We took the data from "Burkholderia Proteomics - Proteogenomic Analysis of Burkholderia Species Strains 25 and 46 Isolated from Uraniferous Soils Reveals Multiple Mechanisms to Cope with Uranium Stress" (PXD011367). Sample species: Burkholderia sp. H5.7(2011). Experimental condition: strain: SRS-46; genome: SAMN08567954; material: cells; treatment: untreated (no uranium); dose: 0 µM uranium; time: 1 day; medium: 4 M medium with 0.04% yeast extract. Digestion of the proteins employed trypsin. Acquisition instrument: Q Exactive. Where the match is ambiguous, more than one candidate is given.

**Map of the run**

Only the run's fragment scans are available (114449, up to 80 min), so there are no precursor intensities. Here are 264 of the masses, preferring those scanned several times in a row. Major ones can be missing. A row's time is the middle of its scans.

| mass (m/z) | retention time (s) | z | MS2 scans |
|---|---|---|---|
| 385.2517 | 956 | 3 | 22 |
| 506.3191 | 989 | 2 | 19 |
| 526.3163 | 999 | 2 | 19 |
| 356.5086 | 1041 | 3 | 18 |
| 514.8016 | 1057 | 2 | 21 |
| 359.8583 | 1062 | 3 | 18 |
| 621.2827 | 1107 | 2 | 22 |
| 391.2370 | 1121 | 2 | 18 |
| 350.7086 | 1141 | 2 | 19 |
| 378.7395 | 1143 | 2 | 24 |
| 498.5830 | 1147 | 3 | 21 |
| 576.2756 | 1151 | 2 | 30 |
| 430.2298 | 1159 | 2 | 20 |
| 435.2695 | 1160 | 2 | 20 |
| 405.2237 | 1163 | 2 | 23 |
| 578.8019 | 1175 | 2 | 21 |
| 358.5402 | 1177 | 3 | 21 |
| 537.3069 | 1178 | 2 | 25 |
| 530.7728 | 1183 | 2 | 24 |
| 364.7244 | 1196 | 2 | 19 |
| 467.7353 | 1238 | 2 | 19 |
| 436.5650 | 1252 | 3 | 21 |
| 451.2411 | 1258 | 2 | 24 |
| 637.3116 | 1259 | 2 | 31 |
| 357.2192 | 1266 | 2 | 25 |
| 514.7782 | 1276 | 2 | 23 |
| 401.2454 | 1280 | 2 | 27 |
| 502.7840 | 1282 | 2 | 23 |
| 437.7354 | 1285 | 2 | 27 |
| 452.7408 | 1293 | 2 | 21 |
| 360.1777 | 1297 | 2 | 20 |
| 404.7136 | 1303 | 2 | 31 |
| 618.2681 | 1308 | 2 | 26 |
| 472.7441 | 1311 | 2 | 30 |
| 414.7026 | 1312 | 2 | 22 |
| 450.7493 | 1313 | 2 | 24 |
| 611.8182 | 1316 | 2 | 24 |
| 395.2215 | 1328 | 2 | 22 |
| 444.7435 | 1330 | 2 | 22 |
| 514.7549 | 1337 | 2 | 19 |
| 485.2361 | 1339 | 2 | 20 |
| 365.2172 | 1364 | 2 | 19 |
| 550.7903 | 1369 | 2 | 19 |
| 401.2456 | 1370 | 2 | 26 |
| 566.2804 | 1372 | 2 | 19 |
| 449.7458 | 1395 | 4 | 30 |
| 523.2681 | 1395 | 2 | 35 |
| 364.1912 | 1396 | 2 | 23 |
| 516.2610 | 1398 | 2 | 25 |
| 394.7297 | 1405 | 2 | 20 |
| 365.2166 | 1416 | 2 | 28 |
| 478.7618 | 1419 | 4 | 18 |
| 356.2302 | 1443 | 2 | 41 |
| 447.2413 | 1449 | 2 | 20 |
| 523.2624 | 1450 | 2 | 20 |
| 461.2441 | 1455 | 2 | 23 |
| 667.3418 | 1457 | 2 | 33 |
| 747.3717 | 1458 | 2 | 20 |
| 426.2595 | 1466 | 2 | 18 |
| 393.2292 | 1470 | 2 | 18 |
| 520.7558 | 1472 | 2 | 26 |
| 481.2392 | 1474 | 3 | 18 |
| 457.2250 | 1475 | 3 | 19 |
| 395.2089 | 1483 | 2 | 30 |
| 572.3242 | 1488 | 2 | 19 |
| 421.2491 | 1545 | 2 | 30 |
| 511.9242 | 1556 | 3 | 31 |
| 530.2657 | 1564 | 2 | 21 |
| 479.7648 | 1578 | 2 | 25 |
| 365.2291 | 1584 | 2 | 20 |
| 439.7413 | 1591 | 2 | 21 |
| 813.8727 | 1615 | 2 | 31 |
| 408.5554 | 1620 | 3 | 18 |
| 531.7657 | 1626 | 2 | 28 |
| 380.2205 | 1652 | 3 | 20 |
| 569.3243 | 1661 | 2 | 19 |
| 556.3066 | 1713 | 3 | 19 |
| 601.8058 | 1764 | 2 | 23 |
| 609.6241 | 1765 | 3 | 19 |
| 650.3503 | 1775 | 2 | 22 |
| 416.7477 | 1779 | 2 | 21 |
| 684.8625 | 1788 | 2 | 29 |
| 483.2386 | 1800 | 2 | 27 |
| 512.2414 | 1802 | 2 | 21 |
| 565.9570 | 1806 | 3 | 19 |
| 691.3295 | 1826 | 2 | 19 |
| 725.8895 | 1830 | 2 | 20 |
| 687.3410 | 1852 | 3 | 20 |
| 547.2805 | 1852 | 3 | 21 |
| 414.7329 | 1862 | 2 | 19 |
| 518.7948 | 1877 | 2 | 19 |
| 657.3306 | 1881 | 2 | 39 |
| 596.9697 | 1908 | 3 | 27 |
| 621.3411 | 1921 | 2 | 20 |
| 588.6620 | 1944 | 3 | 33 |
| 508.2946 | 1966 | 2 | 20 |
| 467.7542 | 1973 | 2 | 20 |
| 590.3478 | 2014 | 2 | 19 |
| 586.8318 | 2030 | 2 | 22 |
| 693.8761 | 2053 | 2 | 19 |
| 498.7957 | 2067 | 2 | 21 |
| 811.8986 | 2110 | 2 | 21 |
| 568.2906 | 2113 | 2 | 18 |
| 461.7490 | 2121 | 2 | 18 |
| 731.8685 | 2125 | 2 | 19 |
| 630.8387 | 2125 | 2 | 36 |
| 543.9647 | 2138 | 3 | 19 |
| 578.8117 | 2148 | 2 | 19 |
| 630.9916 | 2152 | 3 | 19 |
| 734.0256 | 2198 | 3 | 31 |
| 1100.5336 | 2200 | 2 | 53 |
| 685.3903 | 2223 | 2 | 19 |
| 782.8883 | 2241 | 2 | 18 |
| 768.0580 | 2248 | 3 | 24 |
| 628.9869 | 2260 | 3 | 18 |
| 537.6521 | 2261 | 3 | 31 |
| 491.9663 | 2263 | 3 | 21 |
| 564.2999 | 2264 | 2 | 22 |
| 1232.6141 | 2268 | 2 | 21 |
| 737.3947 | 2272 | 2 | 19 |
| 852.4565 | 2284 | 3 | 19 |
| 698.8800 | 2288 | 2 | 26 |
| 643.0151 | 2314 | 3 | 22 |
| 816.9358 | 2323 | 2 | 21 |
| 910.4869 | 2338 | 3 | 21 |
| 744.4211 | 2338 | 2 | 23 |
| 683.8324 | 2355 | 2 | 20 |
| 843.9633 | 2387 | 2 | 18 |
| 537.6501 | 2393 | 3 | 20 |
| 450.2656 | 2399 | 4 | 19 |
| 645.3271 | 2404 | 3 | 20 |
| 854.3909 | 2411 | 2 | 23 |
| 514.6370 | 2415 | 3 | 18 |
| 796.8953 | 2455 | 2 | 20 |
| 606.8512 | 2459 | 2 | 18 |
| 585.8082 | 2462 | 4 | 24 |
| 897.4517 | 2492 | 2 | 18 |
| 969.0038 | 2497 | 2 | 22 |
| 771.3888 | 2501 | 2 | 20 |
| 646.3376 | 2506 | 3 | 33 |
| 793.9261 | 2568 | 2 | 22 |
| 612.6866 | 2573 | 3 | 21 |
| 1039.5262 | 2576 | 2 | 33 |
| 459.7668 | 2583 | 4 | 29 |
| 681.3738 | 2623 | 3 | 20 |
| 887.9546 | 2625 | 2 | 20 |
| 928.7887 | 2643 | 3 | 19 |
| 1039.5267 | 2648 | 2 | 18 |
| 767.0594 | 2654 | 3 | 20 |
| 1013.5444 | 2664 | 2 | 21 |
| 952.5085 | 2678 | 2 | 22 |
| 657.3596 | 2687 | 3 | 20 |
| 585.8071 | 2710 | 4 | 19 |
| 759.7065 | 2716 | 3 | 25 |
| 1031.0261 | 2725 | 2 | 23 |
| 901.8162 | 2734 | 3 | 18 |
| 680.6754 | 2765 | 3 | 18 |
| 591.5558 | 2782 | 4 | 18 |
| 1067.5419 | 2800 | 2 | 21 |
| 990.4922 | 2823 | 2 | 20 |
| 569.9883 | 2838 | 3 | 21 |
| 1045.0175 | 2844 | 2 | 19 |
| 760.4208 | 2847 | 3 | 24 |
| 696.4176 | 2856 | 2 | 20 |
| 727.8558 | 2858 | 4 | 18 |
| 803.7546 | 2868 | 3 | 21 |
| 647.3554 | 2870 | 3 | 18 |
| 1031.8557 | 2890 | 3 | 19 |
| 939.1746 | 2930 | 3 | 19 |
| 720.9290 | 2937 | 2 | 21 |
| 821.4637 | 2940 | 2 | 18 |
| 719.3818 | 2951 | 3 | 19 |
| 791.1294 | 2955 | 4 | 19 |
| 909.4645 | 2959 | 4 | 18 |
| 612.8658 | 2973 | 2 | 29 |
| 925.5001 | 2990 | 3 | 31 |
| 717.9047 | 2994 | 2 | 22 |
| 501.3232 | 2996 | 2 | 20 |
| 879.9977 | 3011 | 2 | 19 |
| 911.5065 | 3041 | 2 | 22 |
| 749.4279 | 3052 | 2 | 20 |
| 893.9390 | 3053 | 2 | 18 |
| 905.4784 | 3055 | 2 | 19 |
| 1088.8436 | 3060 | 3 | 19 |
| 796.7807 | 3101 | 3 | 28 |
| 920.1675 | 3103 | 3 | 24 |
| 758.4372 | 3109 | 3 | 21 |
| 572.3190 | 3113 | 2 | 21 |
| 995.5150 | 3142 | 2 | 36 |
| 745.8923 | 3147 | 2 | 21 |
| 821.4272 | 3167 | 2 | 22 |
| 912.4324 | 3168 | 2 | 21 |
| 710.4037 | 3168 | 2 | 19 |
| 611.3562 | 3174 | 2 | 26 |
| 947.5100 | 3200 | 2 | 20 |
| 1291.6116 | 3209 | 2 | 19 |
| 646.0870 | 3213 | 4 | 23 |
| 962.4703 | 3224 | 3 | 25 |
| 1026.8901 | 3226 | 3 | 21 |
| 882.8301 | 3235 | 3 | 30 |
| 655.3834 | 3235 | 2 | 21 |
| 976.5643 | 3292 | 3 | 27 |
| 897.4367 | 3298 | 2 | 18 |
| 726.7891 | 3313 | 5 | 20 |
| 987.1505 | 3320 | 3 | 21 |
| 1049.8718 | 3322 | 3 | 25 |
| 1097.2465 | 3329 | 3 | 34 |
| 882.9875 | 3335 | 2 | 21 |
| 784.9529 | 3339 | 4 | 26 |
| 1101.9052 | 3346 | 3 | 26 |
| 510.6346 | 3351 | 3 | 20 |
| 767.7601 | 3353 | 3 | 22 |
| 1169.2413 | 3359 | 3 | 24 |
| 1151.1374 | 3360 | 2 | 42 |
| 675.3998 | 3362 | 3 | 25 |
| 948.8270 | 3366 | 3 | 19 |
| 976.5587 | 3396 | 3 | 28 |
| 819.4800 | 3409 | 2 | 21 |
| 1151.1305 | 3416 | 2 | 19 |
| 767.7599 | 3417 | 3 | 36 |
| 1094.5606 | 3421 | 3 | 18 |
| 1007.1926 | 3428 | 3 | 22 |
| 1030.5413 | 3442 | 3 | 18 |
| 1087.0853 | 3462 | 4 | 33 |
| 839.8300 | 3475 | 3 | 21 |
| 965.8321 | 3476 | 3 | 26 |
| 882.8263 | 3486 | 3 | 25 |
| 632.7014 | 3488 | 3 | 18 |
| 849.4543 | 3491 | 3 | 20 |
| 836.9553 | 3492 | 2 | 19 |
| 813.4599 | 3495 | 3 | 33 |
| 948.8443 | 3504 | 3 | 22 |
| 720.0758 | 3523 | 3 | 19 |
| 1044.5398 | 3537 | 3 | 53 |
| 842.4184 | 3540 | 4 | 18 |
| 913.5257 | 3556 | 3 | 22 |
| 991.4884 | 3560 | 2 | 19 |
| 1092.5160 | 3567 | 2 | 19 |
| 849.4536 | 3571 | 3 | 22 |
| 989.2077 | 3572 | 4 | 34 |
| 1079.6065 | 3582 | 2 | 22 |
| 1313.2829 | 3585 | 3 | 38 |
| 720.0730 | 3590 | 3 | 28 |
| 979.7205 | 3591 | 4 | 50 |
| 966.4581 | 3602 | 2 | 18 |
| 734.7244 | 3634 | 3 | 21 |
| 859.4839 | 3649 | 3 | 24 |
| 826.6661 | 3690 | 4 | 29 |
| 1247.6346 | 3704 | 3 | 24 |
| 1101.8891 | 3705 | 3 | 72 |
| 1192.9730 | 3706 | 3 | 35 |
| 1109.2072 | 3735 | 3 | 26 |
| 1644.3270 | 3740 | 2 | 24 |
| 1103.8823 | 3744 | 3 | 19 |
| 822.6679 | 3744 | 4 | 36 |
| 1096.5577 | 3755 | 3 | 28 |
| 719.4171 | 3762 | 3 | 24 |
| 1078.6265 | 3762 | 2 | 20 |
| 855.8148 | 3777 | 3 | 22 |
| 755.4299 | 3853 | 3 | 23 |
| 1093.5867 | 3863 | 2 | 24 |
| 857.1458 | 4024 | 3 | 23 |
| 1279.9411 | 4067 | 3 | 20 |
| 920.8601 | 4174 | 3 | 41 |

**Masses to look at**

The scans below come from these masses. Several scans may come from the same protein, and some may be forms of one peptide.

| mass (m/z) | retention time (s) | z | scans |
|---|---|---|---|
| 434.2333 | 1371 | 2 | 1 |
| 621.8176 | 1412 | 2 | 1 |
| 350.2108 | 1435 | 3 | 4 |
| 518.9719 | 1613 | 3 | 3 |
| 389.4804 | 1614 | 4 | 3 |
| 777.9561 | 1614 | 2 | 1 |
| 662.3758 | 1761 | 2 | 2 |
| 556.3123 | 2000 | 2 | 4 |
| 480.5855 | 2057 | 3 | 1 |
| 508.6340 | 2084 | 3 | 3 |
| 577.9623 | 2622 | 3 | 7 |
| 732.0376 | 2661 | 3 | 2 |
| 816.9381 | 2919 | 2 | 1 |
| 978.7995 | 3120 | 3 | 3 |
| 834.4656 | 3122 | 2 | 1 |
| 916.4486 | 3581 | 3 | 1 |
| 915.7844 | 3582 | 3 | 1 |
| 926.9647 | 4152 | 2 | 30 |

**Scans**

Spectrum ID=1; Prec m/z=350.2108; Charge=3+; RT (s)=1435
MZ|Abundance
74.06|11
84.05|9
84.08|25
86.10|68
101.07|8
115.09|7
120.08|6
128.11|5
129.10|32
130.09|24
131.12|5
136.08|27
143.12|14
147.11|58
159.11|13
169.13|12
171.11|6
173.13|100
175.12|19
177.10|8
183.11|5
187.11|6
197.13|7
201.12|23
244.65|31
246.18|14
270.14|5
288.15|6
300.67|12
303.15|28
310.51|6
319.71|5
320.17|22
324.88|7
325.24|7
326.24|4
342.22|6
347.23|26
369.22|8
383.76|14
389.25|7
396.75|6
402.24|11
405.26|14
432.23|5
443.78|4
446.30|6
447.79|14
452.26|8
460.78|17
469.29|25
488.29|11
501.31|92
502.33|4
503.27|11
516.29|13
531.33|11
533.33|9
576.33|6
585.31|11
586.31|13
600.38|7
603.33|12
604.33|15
First choice: YRPVSVTVK
Match probability: 99%
Annotation:
147.11	y1
74.06	y1^2
246.18	y2
347.23	y3
446.30	y4
533.33	y5
320.17	b2
516.29	b4
603.33	b5
129.10	y1-18
130.09	y1-17
303.15	b2-17
585.31	b5-18
270.14	SVT-18 internal
288.15	SVT internal
84.08	imm. K-17
136.08	imm. Y

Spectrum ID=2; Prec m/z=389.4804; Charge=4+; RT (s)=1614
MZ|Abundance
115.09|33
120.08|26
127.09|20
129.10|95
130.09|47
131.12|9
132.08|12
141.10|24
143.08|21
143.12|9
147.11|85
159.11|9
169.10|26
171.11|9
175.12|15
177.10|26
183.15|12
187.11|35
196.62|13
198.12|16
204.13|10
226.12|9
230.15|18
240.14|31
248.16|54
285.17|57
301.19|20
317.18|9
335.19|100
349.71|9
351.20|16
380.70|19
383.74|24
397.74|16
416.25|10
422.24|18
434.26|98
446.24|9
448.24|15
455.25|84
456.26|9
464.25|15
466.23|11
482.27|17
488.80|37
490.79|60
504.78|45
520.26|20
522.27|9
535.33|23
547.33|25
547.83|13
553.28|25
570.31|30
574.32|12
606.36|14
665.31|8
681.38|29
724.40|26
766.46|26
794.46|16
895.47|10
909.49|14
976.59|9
First choice: GARPGNKIDVIVSTK
Match probability: 99%
Annotation:
147.11	y1
248.16	y2
335.19	y3
434.26	y4
285.17	b3
553.28	b6
681.38	b7
794.46	b8
397.74	b8^2
909.49	b9
455.25	b9^2
504.78	b10^2
129.10	y1-18
130.09	y1-17
230.15	y2-18
317.18	y3-18
416.25	y4-18
446.24	b9-18^2
159.11	VS-28 internal
169.10	VS-18 internal
187.11	VS internal

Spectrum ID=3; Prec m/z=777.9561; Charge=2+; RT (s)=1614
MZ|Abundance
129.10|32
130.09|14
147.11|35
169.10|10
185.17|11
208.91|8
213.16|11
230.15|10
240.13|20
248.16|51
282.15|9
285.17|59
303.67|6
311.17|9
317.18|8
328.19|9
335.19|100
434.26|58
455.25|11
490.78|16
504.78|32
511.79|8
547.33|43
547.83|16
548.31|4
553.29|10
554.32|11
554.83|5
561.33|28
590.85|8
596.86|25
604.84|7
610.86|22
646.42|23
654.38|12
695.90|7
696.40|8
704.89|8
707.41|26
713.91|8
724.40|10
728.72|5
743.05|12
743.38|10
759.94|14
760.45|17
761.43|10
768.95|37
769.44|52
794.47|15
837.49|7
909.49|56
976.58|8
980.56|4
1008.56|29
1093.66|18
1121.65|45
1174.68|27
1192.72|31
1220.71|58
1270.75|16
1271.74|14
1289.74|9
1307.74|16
The same neutral mass as scan 2, at another charge and at about the same time. The peaks in common include that scan's b8, b9, b9^2, b10^2, y1, y2, y3 and y4.
First choice: GARPGNKIDVIVSTK
Match probability: 99%
Annotation:
147.11	y1
248.16	y2
335.19	y3
434.26	y4
646.42	y6
1270.75	y12
285.17	b3
553.29	b6
794.47	b8
909.49	b9
455.25	b9^2
1008.56	b10
504.78	b10^2
1121.65	b11
561.33	b11^2
1220.71	b12
610.86	b12^2
1307.74	b13
654.38	b13^2
704.89	b14^2
129.10	y1-18
130.09	y1-17
230.15	y2-18
317.18	y3-18
1289.74	b13-18
695.90	b14-18^2
696.40	b14-17^2
980.56	a10
1192.72	a12
768.95	prec-18^2
769.44	prec-17^2
185.17	VI-28 internal
213.16	VI internal
328.19	IDV internal

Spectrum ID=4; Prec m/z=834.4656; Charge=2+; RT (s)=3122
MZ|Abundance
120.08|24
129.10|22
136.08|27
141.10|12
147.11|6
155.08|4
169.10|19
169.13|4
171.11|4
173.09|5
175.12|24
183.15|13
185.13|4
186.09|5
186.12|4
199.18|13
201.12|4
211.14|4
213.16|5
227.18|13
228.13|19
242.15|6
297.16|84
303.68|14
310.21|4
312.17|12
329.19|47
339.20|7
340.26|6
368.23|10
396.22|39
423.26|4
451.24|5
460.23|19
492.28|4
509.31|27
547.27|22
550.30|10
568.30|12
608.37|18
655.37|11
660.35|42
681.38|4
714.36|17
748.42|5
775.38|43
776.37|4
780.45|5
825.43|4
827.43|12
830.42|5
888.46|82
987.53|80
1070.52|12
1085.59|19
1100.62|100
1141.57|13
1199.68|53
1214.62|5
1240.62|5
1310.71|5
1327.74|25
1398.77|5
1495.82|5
First choice: ATPAQVLVLDLSMPGR
Match probability: 99%
Annotation:
175.12	y1
329.19	y3
460.23	y4
547.27	y5
660.35	y6
775.38	y7
888.46	y8
987.53	y9
1100.62	y10
1199.68	y11
1327.74	y12
1398.77	y13
1495.82	y14
748.42	y14^2
173.09	b2
568.30	b6
780.45	b8
312.17	y3-17
1310.71	y12-17
655.37	y12-18^2
155.08	b2-18
451.24	b5-18
550.30	b6-18
242.15	a3
141.10	PA-28 internal
169.10	PA internal
201.12	LS internal
213.16	VL internal
228.13	QV internal
297.16	PAQ internal
396.22	PAQV internal
509.31	PAQVL internal
608.37	PAQVLV internal

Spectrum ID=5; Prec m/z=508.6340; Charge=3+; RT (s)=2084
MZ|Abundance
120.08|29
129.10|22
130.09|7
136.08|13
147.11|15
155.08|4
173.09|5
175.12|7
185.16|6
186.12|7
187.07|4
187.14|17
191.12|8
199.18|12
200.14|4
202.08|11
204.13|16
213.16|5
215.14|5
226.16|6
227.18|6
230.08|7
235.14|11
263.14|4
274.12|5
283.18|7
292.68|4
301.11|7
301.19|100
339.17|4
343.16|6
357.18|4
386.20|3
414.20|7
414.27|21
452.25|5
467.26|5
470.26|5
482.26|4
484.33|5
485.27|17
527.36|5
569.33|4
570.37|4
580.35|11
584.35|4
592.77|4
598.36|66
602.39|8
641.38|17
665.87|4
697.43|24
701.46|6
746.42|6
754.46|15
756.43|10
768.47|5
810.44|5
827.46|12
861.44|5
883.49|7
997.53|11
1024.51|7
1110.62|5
First choice: KPTGTLVADNLLPGK
Match probability: 99%
Annotation:
147.11	y1
204.13	y2
301.19	y3
414.27	y4
527.36	y5
756.43	y7
827.46	y8
226.16	b2
485.27	b5
598.36	b6
697.43	b7
768.47	b8
883.49	b9
997.53	b10
1110.62	b11
129.10	y1-18
130.09	y1-17
186.12	y2-18
283.18	y3-18
810.44	y8-17
467.26	b5-18
580.35	b6-18
155.08	PG internal
185.16	LV-28 internal
187.07	AD internal
187.14	TL-28 internal
199.18	LL-28 internal
202.08	DN-28 internal
213.16	LV internal
215.14	TL internal
227.18	LL internal
230.08	DN internal
301.11	ADN internal
343.16	DNL internal
357.18	PTGT internal
414.20	ADNL internal
470.26	PTGTL internal
569.33	PTGTLV internal

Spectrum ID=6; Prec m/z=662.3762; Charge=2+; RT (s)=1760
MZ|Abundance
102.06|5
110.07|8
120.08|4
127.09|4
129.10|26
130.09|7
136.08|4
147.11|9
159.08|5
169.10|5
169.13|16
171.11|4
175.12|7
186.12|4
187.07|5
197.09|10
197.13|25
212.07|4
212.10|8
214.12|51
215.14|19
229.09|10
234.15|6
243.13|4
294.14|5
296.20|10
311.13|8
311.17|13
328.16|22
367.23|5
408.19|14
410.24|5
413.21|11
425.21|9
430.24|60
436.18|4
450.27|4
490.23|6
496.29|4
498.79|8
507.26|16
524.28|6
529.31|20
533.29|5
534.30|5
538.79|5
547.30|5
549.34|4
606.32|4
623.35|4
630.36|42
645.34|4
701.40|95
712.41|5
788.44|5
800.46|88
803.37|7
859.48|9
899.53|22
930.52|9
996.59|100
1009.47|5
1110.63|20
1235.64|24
First choice: QALPGGVAID[Carbamidomethyl]IGR
Match probability: 30%
Annotation:
175.12	y1
630.36	y5
701.40	y6
800.46	y7
410.24	b4
524.28	b6
623.35	b7
507.26	b6-17
606.32	b7-17
496.29	a6
212.10	PGG internal
214.12	GGV internal
311.17	PGGV internal

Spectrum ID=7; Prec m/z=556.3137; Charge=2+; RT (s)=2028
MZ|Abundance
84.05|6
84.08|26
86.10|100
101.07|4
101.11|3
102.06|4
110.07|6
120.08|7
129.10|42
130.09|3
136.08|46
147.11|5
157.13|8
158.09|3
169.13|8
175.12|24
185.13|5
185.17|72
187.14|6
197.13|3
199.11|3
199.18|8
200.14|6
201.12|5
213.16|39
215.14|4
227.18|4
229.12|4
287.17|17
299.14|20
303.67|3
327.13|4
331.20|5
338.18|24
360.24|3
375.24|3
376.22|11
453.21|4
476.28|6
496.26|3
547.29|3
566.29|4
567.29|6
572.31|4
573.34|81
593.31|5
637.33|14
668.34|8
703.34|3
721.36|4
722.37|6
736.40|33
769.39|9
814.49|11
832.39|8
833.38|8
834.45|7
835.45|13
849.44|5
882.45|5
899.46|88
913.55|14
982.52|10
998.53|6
First choice: LVYYPTVTR
Match probability: 99%
Annotation:
175.12	y1
375.24	y3
476.28	y4
573.34	y5
287.17	y5^2
736.40	y6
899.46	y7
998.53	y8
213.16	b2
376.22	b3
158.09	y1-17
185.17	a2
199.11	PT internal
201.12	TV internal
299.14	YY-28 internal
327.13	YY internal
86.10	imm. L/I
136.08	imm. Y

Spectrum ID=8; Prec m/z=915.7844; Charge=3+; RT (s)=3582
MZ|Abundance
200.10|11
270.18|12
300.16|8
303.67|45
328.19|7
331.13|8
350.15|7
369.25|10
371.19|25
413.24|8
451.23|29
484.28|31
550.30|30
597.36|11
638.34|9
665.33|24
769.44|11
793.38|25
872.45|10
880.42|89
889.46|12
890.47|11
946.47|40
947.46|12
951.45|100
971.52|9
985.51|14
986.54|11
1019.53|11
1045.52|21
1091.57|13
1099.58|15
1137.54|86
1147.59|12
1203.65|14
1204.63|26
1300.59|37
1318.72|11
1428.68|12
First choice: ALIDALTAGSDAFAQYWASQDVFER
Match probability: 99%
Annotation:
451.23	y3
550.30	y4
665.33	y5
793.38	y6
880.42	y7
951.45	y8
1137.54	y9
1300.59	y10
413.24	b4
484.28	b5
597.36	b6
769.44	b8
1099.58	b12
200.10	AQ internal
300.16	IDA internal
350.15	YW internal

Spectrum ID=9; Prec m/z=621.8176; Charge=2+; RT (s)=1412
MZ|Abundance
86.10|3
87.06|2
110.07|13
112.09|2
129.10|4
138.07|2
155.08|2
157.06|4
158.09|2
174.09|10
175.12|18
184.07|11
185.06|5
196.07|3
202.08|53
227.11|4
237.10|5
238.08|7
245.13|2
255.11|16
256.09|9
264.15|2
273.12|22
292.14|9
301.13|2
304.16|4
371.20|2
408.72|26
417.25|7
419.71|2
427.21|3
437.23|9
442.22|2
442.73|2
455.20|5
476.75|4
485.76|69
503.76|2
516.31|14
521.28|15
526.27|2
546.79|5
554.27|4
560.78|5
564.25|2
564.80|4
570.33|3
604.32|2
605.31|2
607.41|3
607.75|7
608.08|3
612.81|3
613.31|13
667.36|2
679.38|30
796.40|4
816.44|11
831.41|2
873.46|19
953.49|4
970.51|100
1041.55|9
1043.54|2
First choice: NSAPGHYVIER
Match probability: 99%
Annotation:
175.12	y1
304.16	y2
417.25	y3
516.31	y4
679.38	y5
816.44	y6
408.72	y6^2
873.46	y7
437.23	y7^2
970.51	y8
485.76	y8^2
1041.55	y9
521.28	y9^2
564.80	y10^2
202.08	b2
273.12	b3
564.25	b6
158.09	y1-17
953.49	y8-17
476.75	y8-18^2
184.07	b2-18
185.06	b2-17
255.11	b3-18
256.09	b3-17
87.06	a1
174.09	a2
245.13	a3
612.81	prec-18^2
155.08	PG internal
292.14	PGH internal
301.13	HY internal
455.20	PGHY internal
554.27	PGHYV internal
667.36	PGHYVI internal
86.10	imm. L/I
110.07	imm. H
112.09	imm. R-17

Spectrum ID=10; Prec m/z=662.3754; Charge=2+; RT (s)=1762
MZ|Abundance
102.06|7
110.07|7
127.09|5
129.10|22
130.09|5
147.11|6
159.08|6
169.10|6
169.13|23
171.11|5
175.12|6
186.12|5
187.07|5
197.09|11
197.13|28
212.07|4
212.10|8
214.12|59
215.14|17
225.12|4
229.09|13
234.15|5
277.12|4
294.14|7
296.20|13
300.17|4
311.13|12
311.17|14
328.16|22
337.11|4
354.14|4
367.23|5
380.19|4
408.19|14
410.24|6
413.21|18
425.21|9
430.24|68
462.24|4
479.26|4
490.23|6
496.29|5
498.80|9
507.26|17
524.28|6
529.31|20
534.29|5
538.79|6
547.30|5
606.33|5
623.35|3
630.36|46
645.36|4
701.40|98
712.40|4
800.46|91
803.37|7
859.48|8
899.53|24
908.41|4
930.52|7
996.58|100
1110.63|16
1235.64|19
First choice: unknown

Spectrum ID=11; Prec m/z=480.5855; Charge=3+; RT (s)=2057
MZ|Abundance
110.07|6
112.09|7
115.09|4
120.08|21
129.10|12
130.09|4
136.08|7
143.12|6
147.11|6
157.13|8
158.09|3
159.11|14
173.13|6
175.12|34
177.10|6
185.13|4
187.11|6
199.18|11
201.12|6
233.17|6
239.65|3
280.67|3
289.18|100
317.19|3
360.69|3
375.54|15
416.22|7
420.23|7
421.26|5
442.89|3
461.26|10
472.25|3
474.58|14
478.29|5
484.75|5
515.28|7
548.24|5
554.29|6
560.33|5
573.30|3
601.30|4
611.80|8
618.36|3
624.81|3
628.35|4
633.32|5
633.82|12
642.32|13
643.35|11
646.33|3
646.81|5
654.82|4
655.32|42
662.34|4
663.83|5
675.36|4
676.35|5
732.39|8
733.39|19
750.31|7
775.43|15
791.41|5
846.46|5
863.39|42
First choice: LSDREFDVFRR
Match probability: 99%
Annotation:
175.12	y1
478.29	y3
239.65	y3^2
289.18	y4^2
420.23	y6^2
484.75	y7^2
375.54	y8^3
663.83	y10^2
442.89	y10^3
201.12	b2
472.25	b4
601.30	b5
863.39	b7
633.32	b10^2
158.09	y1-17
461.26	y3-17
560.33	y4-17
280.67	y4-17^2
675.36	y5-17
554.29	y8-17^2
611.80	y9-17^2
654.82	y10-18^2
655.32	y10-17^2
624.81	b10-17^2
173.13	a2
573.30	a5
474.58	prec-18^3
112.09	imm. R-17
120.08	imm. F

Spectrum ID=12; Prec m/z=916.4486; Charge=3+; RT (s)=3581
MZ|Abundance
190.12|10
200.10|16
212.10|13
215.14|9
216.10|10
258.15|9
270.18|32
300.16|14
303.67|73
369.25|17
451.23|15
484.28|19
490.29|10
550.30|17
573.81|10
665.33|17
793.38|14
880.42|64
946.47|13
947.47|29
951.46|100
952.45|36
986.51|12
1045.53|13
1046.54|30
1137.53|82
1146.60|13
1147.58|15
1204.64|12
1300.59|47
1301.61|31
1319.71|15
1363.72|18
First choice: ALIDALTAGSDAFAQYWASQDVFER as its M+2 isotope
Match probability: 90%
Annotation:
451.23	y3
550.30	y4
665.33	y5
793.38	y6
880.42	y7
951.46	y8
1137.53	y9
1300.59	y10
484.28	b5
200.10	AQ internal
215.14	LT internal
216.10	SQ internal
300.16	IDA internal

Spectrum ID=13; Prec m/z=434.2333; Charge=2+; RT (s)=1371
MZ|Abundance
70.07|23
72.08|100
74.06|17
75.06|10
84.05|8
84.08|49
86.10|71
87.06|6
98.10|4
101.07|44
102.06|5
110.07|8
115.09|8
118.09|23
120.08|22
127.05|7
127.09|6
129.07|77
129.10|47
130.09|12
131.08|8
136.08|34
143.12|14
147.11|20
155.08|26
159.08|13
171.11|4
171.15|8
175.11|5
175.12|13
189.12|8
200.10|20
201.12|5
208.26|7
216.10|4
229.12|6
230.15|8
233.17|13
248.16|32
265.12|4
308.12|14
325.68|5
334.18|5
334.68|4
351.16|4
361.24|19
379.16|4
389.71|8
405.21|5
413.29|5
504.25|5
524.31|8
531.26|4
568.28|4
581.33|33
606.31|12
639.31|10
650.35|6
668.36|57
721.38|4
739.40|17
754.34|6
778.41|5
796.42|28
First choice: AGASGYLTK
Match probability: 99%
Annotation:
147.11	y1
248.16	y2
361.24	y3
524.31	y4
581.33	y5
668.36	y6
334.68	y6^2
739.40	y7
796.42	y8
129.07	b2
200.10	b3
129.10	y1-18
130.09	y1-17
230.15	y2-18
650.35	y6-18
325.68	y6-18^2
778.41	y8-18
389.71	y8-18^2
101.07	a2
131.08	AS-28 internal
159.08	AS internal
216.10	GAS internal
308.12	SGY internal
334.18	GYL internal
379.16	ASGY internal
74.06	imm. T
84.08	imm. K-17
86.10	imm. L/I
136.08	imm. Y

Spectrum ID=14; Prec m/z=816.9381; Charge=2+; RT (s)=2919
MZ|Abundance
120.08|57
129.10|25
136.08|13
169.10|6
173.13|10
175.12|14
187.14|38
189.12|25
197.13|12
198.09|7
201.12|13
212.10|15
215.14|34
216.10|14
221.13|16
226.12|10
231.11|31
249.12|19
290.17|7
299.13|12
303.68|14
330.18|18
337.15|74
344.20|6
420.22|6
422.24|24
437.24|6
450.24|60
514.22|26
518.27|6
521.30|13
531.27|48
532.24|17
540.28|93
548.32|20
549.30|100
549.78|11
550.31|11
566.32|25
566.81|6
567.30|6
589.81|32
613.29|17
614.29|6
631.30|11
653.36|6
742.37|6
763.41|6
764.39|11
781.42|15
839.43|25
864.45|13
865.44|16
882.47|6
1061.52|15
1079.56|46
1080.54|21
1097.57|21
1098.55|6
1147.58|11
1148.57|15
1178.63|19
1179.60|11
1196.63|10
First choice: QPQLVSQTNTVFTLG
Match probability: 99%
Annotation:
189.12	y2
290.17	y3
437.24	y4
226.12	b2
566.32	b5
653.36	b6
781.42	b7
882.47	b8
1097.57	b10
1196.63	b11
1148.57	y11-18
337.15	b3-17
450.24	b4-17
548.32	b5-18
549.30	b5-17
763.41	b7-18
764.39	b7-17
864.45	b8-18
865.44	b8-17
1079.56	b10-18
1080.54	b10-17
1178.63	b11-18
1179.60	b11-17
173.13	TV-28 internal
187.14	TL-28 internal
197.13	TL-18 internal
198.09	SQ-18 internal
201.12	TV internal
215.14	TL internal
216.10	SQ internal
221.13	FT-28 internal
231.11	FT-18 internal
249.12	FT internal
120.08	imm. F

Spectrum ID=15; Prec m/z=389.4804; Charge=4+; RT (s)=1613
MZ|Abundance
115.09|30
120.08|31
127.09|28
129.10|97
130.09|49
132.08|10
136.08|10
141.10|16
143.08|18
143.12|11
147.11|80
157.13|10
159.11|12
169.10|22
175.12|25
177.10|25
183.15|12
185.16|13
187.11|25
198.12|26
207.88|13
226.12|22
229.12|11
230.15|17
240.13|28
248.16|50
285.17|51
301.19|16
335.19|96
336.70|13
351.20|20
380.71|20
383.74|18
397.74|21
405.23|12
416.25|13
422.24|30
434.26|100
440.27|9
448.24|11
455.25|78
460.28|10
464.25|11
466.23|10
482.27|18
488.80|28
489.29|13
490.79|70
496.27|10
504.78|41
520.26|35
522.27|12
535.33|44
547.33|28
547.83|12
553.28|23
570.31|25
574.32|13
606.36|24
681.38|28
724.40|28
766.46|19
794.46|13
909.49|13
Same precursor as scan 2 and at about the same time. Shared peaks include scan 2's b8^2, b9, b9^2, b10^2, y1, y2, y3 and y4.
First choice: GARPGNKIDVIVSTK
Match probability: 99%
Annotation:
147.11	y1
248.16	y2
335.19	y3
434.26	y4
285.17	b3
553.28	b6
681.38	b7
794.46	b8
397.74	b8^2
909.49	b9
455.25	b9^2
504.78	b10^2
129.10	y1-18
130.09	y1-17
230.15	y2-18
416.25	y4-18
496.27	b10-17^2

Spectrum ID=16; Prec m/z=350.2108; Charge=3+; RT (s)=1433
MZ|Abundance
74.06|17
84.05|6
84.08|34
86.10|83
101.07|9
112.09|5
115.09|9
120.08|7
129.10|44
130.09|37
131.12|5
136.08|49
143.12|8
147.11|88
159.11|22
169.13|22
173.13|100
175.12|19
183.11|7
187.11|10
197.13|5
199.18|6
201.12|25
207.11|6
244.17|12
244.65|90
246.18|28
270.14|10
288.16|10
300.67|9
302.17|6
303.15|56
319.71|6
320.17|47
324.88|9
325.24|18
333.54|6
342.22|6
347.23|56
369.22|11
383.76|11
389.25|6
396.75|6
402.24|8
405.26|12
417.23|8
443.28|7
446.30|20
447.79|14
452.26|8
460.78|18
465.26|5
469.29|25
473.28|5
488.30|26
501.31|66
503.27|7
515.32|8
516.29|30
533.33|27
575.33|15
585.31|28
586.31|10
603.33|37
Same precursor as scan 1 and at about the same time. The peaks in common include that scan's b4, b5, y1, y1^2, y2, y3, y4 and y5.
First choice: YRPVSVTVK
Match probability: 99%
Annotation:
147.11	y1
74.06	y1^2
246.18	y2
347.23	y3
446.30	y4
533.33	y5
443.28	y8^2
320.17	b2
417.23	b3
516.29	b4
603.33	b5
302.17	b5^2
129.10	y1-18
130.09	y1-17
515.32	y5-18
303.15	b2-17
585.31	b5-18
488.30	a4
575.33	a5
270.14	SVT-18 internal
288.16	SVT internal
84.08	imm. K-17
112.09	imm. R-17
136.08	imm. Y

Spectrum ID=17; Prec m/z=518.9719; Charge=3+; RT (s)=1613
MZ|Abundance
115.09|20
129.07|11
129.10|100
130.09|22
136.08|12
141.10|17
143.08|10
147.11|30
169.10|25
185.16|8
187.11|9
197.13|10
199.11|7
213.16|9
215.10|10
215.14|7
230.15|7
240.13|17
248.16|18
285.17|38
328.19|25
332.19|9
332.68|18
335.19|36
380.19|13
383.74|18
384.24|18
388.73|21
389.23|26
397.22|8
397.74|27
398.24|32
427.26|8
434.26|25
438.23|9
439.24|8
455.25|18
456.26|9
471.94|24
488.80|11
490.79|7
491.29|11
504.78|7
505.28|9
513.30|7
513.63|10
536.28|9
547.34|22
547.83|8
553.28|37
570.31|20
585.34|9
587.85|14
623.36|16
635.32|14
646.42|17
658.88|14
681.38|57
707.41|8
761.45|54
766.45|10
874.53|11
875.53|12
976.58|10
Same neutral mass as scan 2, in a different charge state and at about the same time. The peaks in common include scan 2's b7, b8^2, b9^2, b10^2, y1, y2, y3 and y4.
First choice: GARPGNKIDVIVSTK
Match probability: 99%
Annotation:
147.11	y1
248.16	y2
335.19	y3
434.26	y4
547.34	y5
646.42	y6
761.45	y7
874.53	y8
129.07	b2
285.17	b3
439.24	b5
553.28	b6
681.38	b7
397.74	b8^2
455.25	b9^2
504.78	b10^2
129.10	y1-18
130.09	y1-17
230.15	y2-18
332.19	b7-18^2
332.68	b7-17^2
388.73	b8-18^2
513.30	prec-17^3
169.10	VS-18 internal
185.16	VI-28 internal
187.11	VS internal
213.16	VI internal
215.10	DV internal
328.19	IDV internal
397.22	PGNK internal
427.26	DVIV internal
505.28	b10^2+i
513.63	prec-17^3+i

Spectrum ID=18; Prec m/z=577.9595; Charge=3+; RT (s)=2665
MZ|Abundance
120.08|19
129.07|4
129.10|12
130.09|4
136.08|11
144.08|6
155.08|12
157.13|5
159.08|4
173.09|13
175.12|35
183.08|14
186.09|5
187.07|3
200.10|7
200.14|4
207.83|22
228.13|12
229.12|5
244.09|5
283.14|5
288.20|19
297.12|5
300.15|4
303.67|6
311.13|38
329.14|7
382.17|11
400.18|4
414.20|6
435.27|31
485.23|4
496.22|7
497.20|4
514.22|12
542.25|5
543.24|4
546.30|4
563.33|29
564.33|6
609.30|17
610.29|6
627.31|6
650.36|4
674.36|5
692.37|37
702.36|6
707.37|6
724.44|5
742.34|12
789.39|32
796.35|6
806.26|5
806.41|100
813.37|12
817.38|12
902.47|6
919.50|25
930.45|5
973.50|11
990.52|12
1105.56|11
First choice: unidentified

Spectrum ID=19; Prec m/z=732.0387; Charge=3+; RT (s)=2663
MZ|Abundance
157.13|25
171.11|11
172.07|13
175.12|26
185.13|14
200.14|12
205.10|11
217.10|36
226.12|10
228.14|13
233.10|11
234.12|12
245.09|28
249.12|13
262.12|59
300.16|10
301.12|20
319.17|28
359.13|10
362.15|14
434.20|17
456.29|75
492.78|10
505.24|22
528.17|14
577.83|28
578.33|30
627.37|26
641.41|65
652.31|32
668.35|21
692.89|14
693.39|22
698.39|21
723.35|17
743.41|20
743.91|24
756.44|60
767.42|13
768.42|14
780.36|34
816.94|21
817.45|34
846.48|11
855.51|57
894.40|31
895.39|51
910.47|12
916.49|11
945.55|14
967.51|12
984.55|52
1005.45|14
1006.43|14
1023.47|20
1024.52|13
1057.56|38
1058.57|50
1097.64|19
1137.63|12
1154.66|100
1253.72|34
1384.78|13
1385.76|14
First choice: FNNGEFTMVGLEVDGKPLAR
Match probability: 99%
Annotation:
175.12	y1
456.29	y4
641.41	y6
756.44	y7
855.51	y8
984.55	y9
492.78	y9^2
1097.64	y10
1154.66	y11
577.83	y11^2
1253.72	y12
627.37	y12^2
1384.78	y13
692.89	y13^2
743.41	y14^2
816.94	y15^2
262.12	b2
1137.63	y11-17
245.09	b2-17
359.13	b3-17
234.12	a2
157.13	LA-28 internal
171.11	GL internal
172.07	NG internal
185.13	LA internal
205.10	TM-28 internal
233.10	TM internal
249.12	FT internal
300.16	GLE internal
301.12	NGE internal
578.33	y11^2+i
693.39	y13^2+i
743.91	y14^2+i
817.45	y15^2+i

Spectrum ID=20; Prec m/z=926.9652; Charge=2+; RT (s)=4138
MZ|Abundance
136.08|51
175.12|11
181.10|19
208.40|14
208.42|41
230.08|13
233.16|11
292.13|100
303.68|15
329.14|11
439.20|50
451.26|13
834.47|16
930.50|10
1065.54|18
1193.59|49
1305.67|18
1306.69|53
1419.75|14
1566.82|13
First choice: unassigned

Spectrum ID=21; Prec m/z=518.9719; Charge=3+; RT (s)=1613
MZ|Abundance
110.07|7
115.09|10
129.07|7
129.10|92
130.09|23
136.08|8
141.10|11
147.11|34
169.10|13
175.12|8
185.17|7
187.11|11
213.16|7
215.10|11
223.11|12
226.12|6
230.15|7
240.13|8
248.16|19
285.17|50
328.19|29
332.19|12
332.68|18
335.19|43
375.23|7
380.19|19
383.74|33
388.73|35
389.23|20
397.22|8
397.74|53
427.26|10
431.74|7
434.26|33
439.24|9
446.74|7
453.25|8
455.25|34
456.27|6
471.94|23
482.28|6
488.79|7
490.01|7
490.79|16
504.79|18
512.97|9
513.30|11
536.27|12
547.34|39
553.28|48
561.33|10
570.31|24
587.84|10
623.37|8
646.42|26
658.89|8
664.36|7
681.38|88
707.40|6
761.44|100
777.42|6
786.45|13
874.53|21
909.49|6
Same precursor as scan 17 and at about the same time. Recurring here: scan 17's y1, y2, y3, y4, y5, y6, y7 and y8.
First choice: GARPGNKIDVIVSTK
Match probability: 99%
Annotation:
147.11	y1
248.16	y2
335.19	y3
434.26	y4
547.34	y5
646.42	y6
761.44	y7
874.53	y8
129.07	b2
285.17	b3
439.24	b5
553.28	b6
681.38	b7
397.74	b8^2
909.49	b9
455.25	b9^2
504.79	b10^2
561.33	b11^2
129.10	y1-18
130.09	y1-17
230.15	y2-18
664.36	b7-17
332.19	b7-18^2
332.68	b7-17^2
388.73	b8-18^2
389.23	b8-17^2
446.74	b9-17^2
512.97	prec-18^3
513.30	prec-17^3
169.10	VS-18 internal
185.17	VI-28 internal
187.11	VS internal
213.16	VI internal
215.10	DV internal
328.19	IDV internal
397.22	PGNK internal
427.26	DVIV internal

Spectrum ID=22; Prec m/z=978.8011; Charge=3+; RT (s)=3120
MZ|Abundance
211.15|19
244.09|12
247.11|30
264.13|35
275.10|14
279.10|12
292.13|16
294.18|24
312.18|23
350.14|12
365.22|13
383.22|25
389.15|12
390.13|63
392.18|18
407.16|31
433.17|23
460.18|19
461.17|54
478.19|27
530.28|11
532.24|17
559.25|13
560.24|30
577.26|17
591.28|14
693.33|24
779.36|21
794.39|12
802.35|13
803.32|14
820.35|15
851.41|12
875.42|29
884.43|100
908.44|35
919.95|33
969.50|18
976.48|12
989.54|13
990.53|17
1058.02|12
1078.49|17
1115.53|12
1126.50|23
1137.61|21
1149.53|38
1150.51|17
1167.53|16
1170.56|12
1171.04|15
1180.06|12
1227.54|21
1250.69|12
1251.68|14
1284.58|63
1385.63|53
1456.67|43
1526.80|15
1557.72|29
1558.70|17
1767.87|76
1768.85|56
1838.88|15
First choice: unknown

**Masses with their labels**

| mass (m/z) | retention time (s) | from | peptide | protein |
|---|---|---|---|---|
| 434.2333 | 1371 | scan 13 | AGASGYLTK | LuxR family transcriptional regulator (A0A103UN53) |
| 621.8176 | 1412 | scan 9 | NSAPGHYVIER | ferredoxin--NADP(+) reductase (A0AAW3N8P9) |
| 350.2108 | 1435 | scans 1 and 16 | YRPVSVTVK | Uncharacterized protein (A0A106QUA6) |
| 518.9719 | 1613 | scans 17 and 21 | GARPGNKIDVIVSTK | Uncharacterized protein (A0A106QUA6) |
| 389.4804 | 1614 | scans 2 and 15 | GARPGNKIDVIVSTK | Uncharacterized protein (A0A106QUA6) |
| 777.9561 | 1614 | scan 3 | GARPGNKIDVIVSTK | Uncharacterized protein (A0A106QUA6) |
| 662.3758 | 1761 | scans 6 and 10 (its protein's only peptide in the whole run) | QALPGGVAID[Carbamidomethyl]IGR (only a guess) | DUF7868 domain-containing protein (A0AA40R853), if the peptide is right (rests on one peptide) |
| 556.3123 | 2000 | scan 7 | LVYYPTVTR | ferredoxin--NADP(+) reductase (A0AAW3N8P9) |
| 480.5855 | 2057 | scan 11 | LSDREFDVFRR | LuxR family transcriptional regulator (A0A103UN53) |
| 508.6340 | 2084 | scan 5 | KPTGTLVADNLLPGK | ferredoxin--NADP(+) reductase (A0AAW3N8P9) |
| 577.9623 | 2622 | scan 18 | unassigned | - |
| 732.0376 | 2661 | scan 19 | FNNGEFTMVGLEVDGKPLAR | ferredoxin--NADP(+) reductase (A0AAW3N8P9) |
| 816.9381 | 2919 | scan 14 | QPQLVSQTNTVFTLG | Uncharacterized protein (A0A106QUA6) |
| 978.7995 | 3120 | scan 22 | unassigned | - |
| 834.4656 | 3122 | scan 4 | ATPAQVLVLDLSMPGR | LuxR family transcriptional regulator (A0A103UN53) |
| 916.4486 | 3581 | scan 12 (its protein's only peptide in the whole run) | ALIDALTAGSDAFAQYWASQDVFER as its M+2 isotope | XRE family transcriptional regulator (A0AAE8NKJ8) (rests on one peptide) |
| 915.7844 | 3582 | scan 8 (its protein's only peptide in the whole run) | ALIDALTAGSDAFAQYWASQDVFER | XRE family transcriptional regulator (A0AAE8NKJ8) (rests on one peptide) |
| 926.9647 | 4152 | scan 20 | unassigned | - |

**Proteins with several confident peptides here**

- Scans 1, 2, 3, 14, 15, 16, 17 and 21: 3 peptides of Uncharacterized protein (WJ68_12350, A0A106QUA6, Burkholderia ubonensis). These scans cover residues 178-201 and 301-315 of its 315 residues.
- Scans 4, 11 and 13: 3 peptides of LuxR family transcriptional regulator (WS90_32300, A0A103UN53, Burkholderia cepacia). These scans cover residues 45-60, 96-104 and 149-159 of its 215 residues.
- Scans 5, 7, 9 and 19: 4 peptides of ferredoxin--NADP(+) reductase (WK53_00310, A0AAW3N8P9, Burkholderia ubonensis). These scans cover residues 32-51, 94-108, 174-182 and 242-252 of its 256 residues.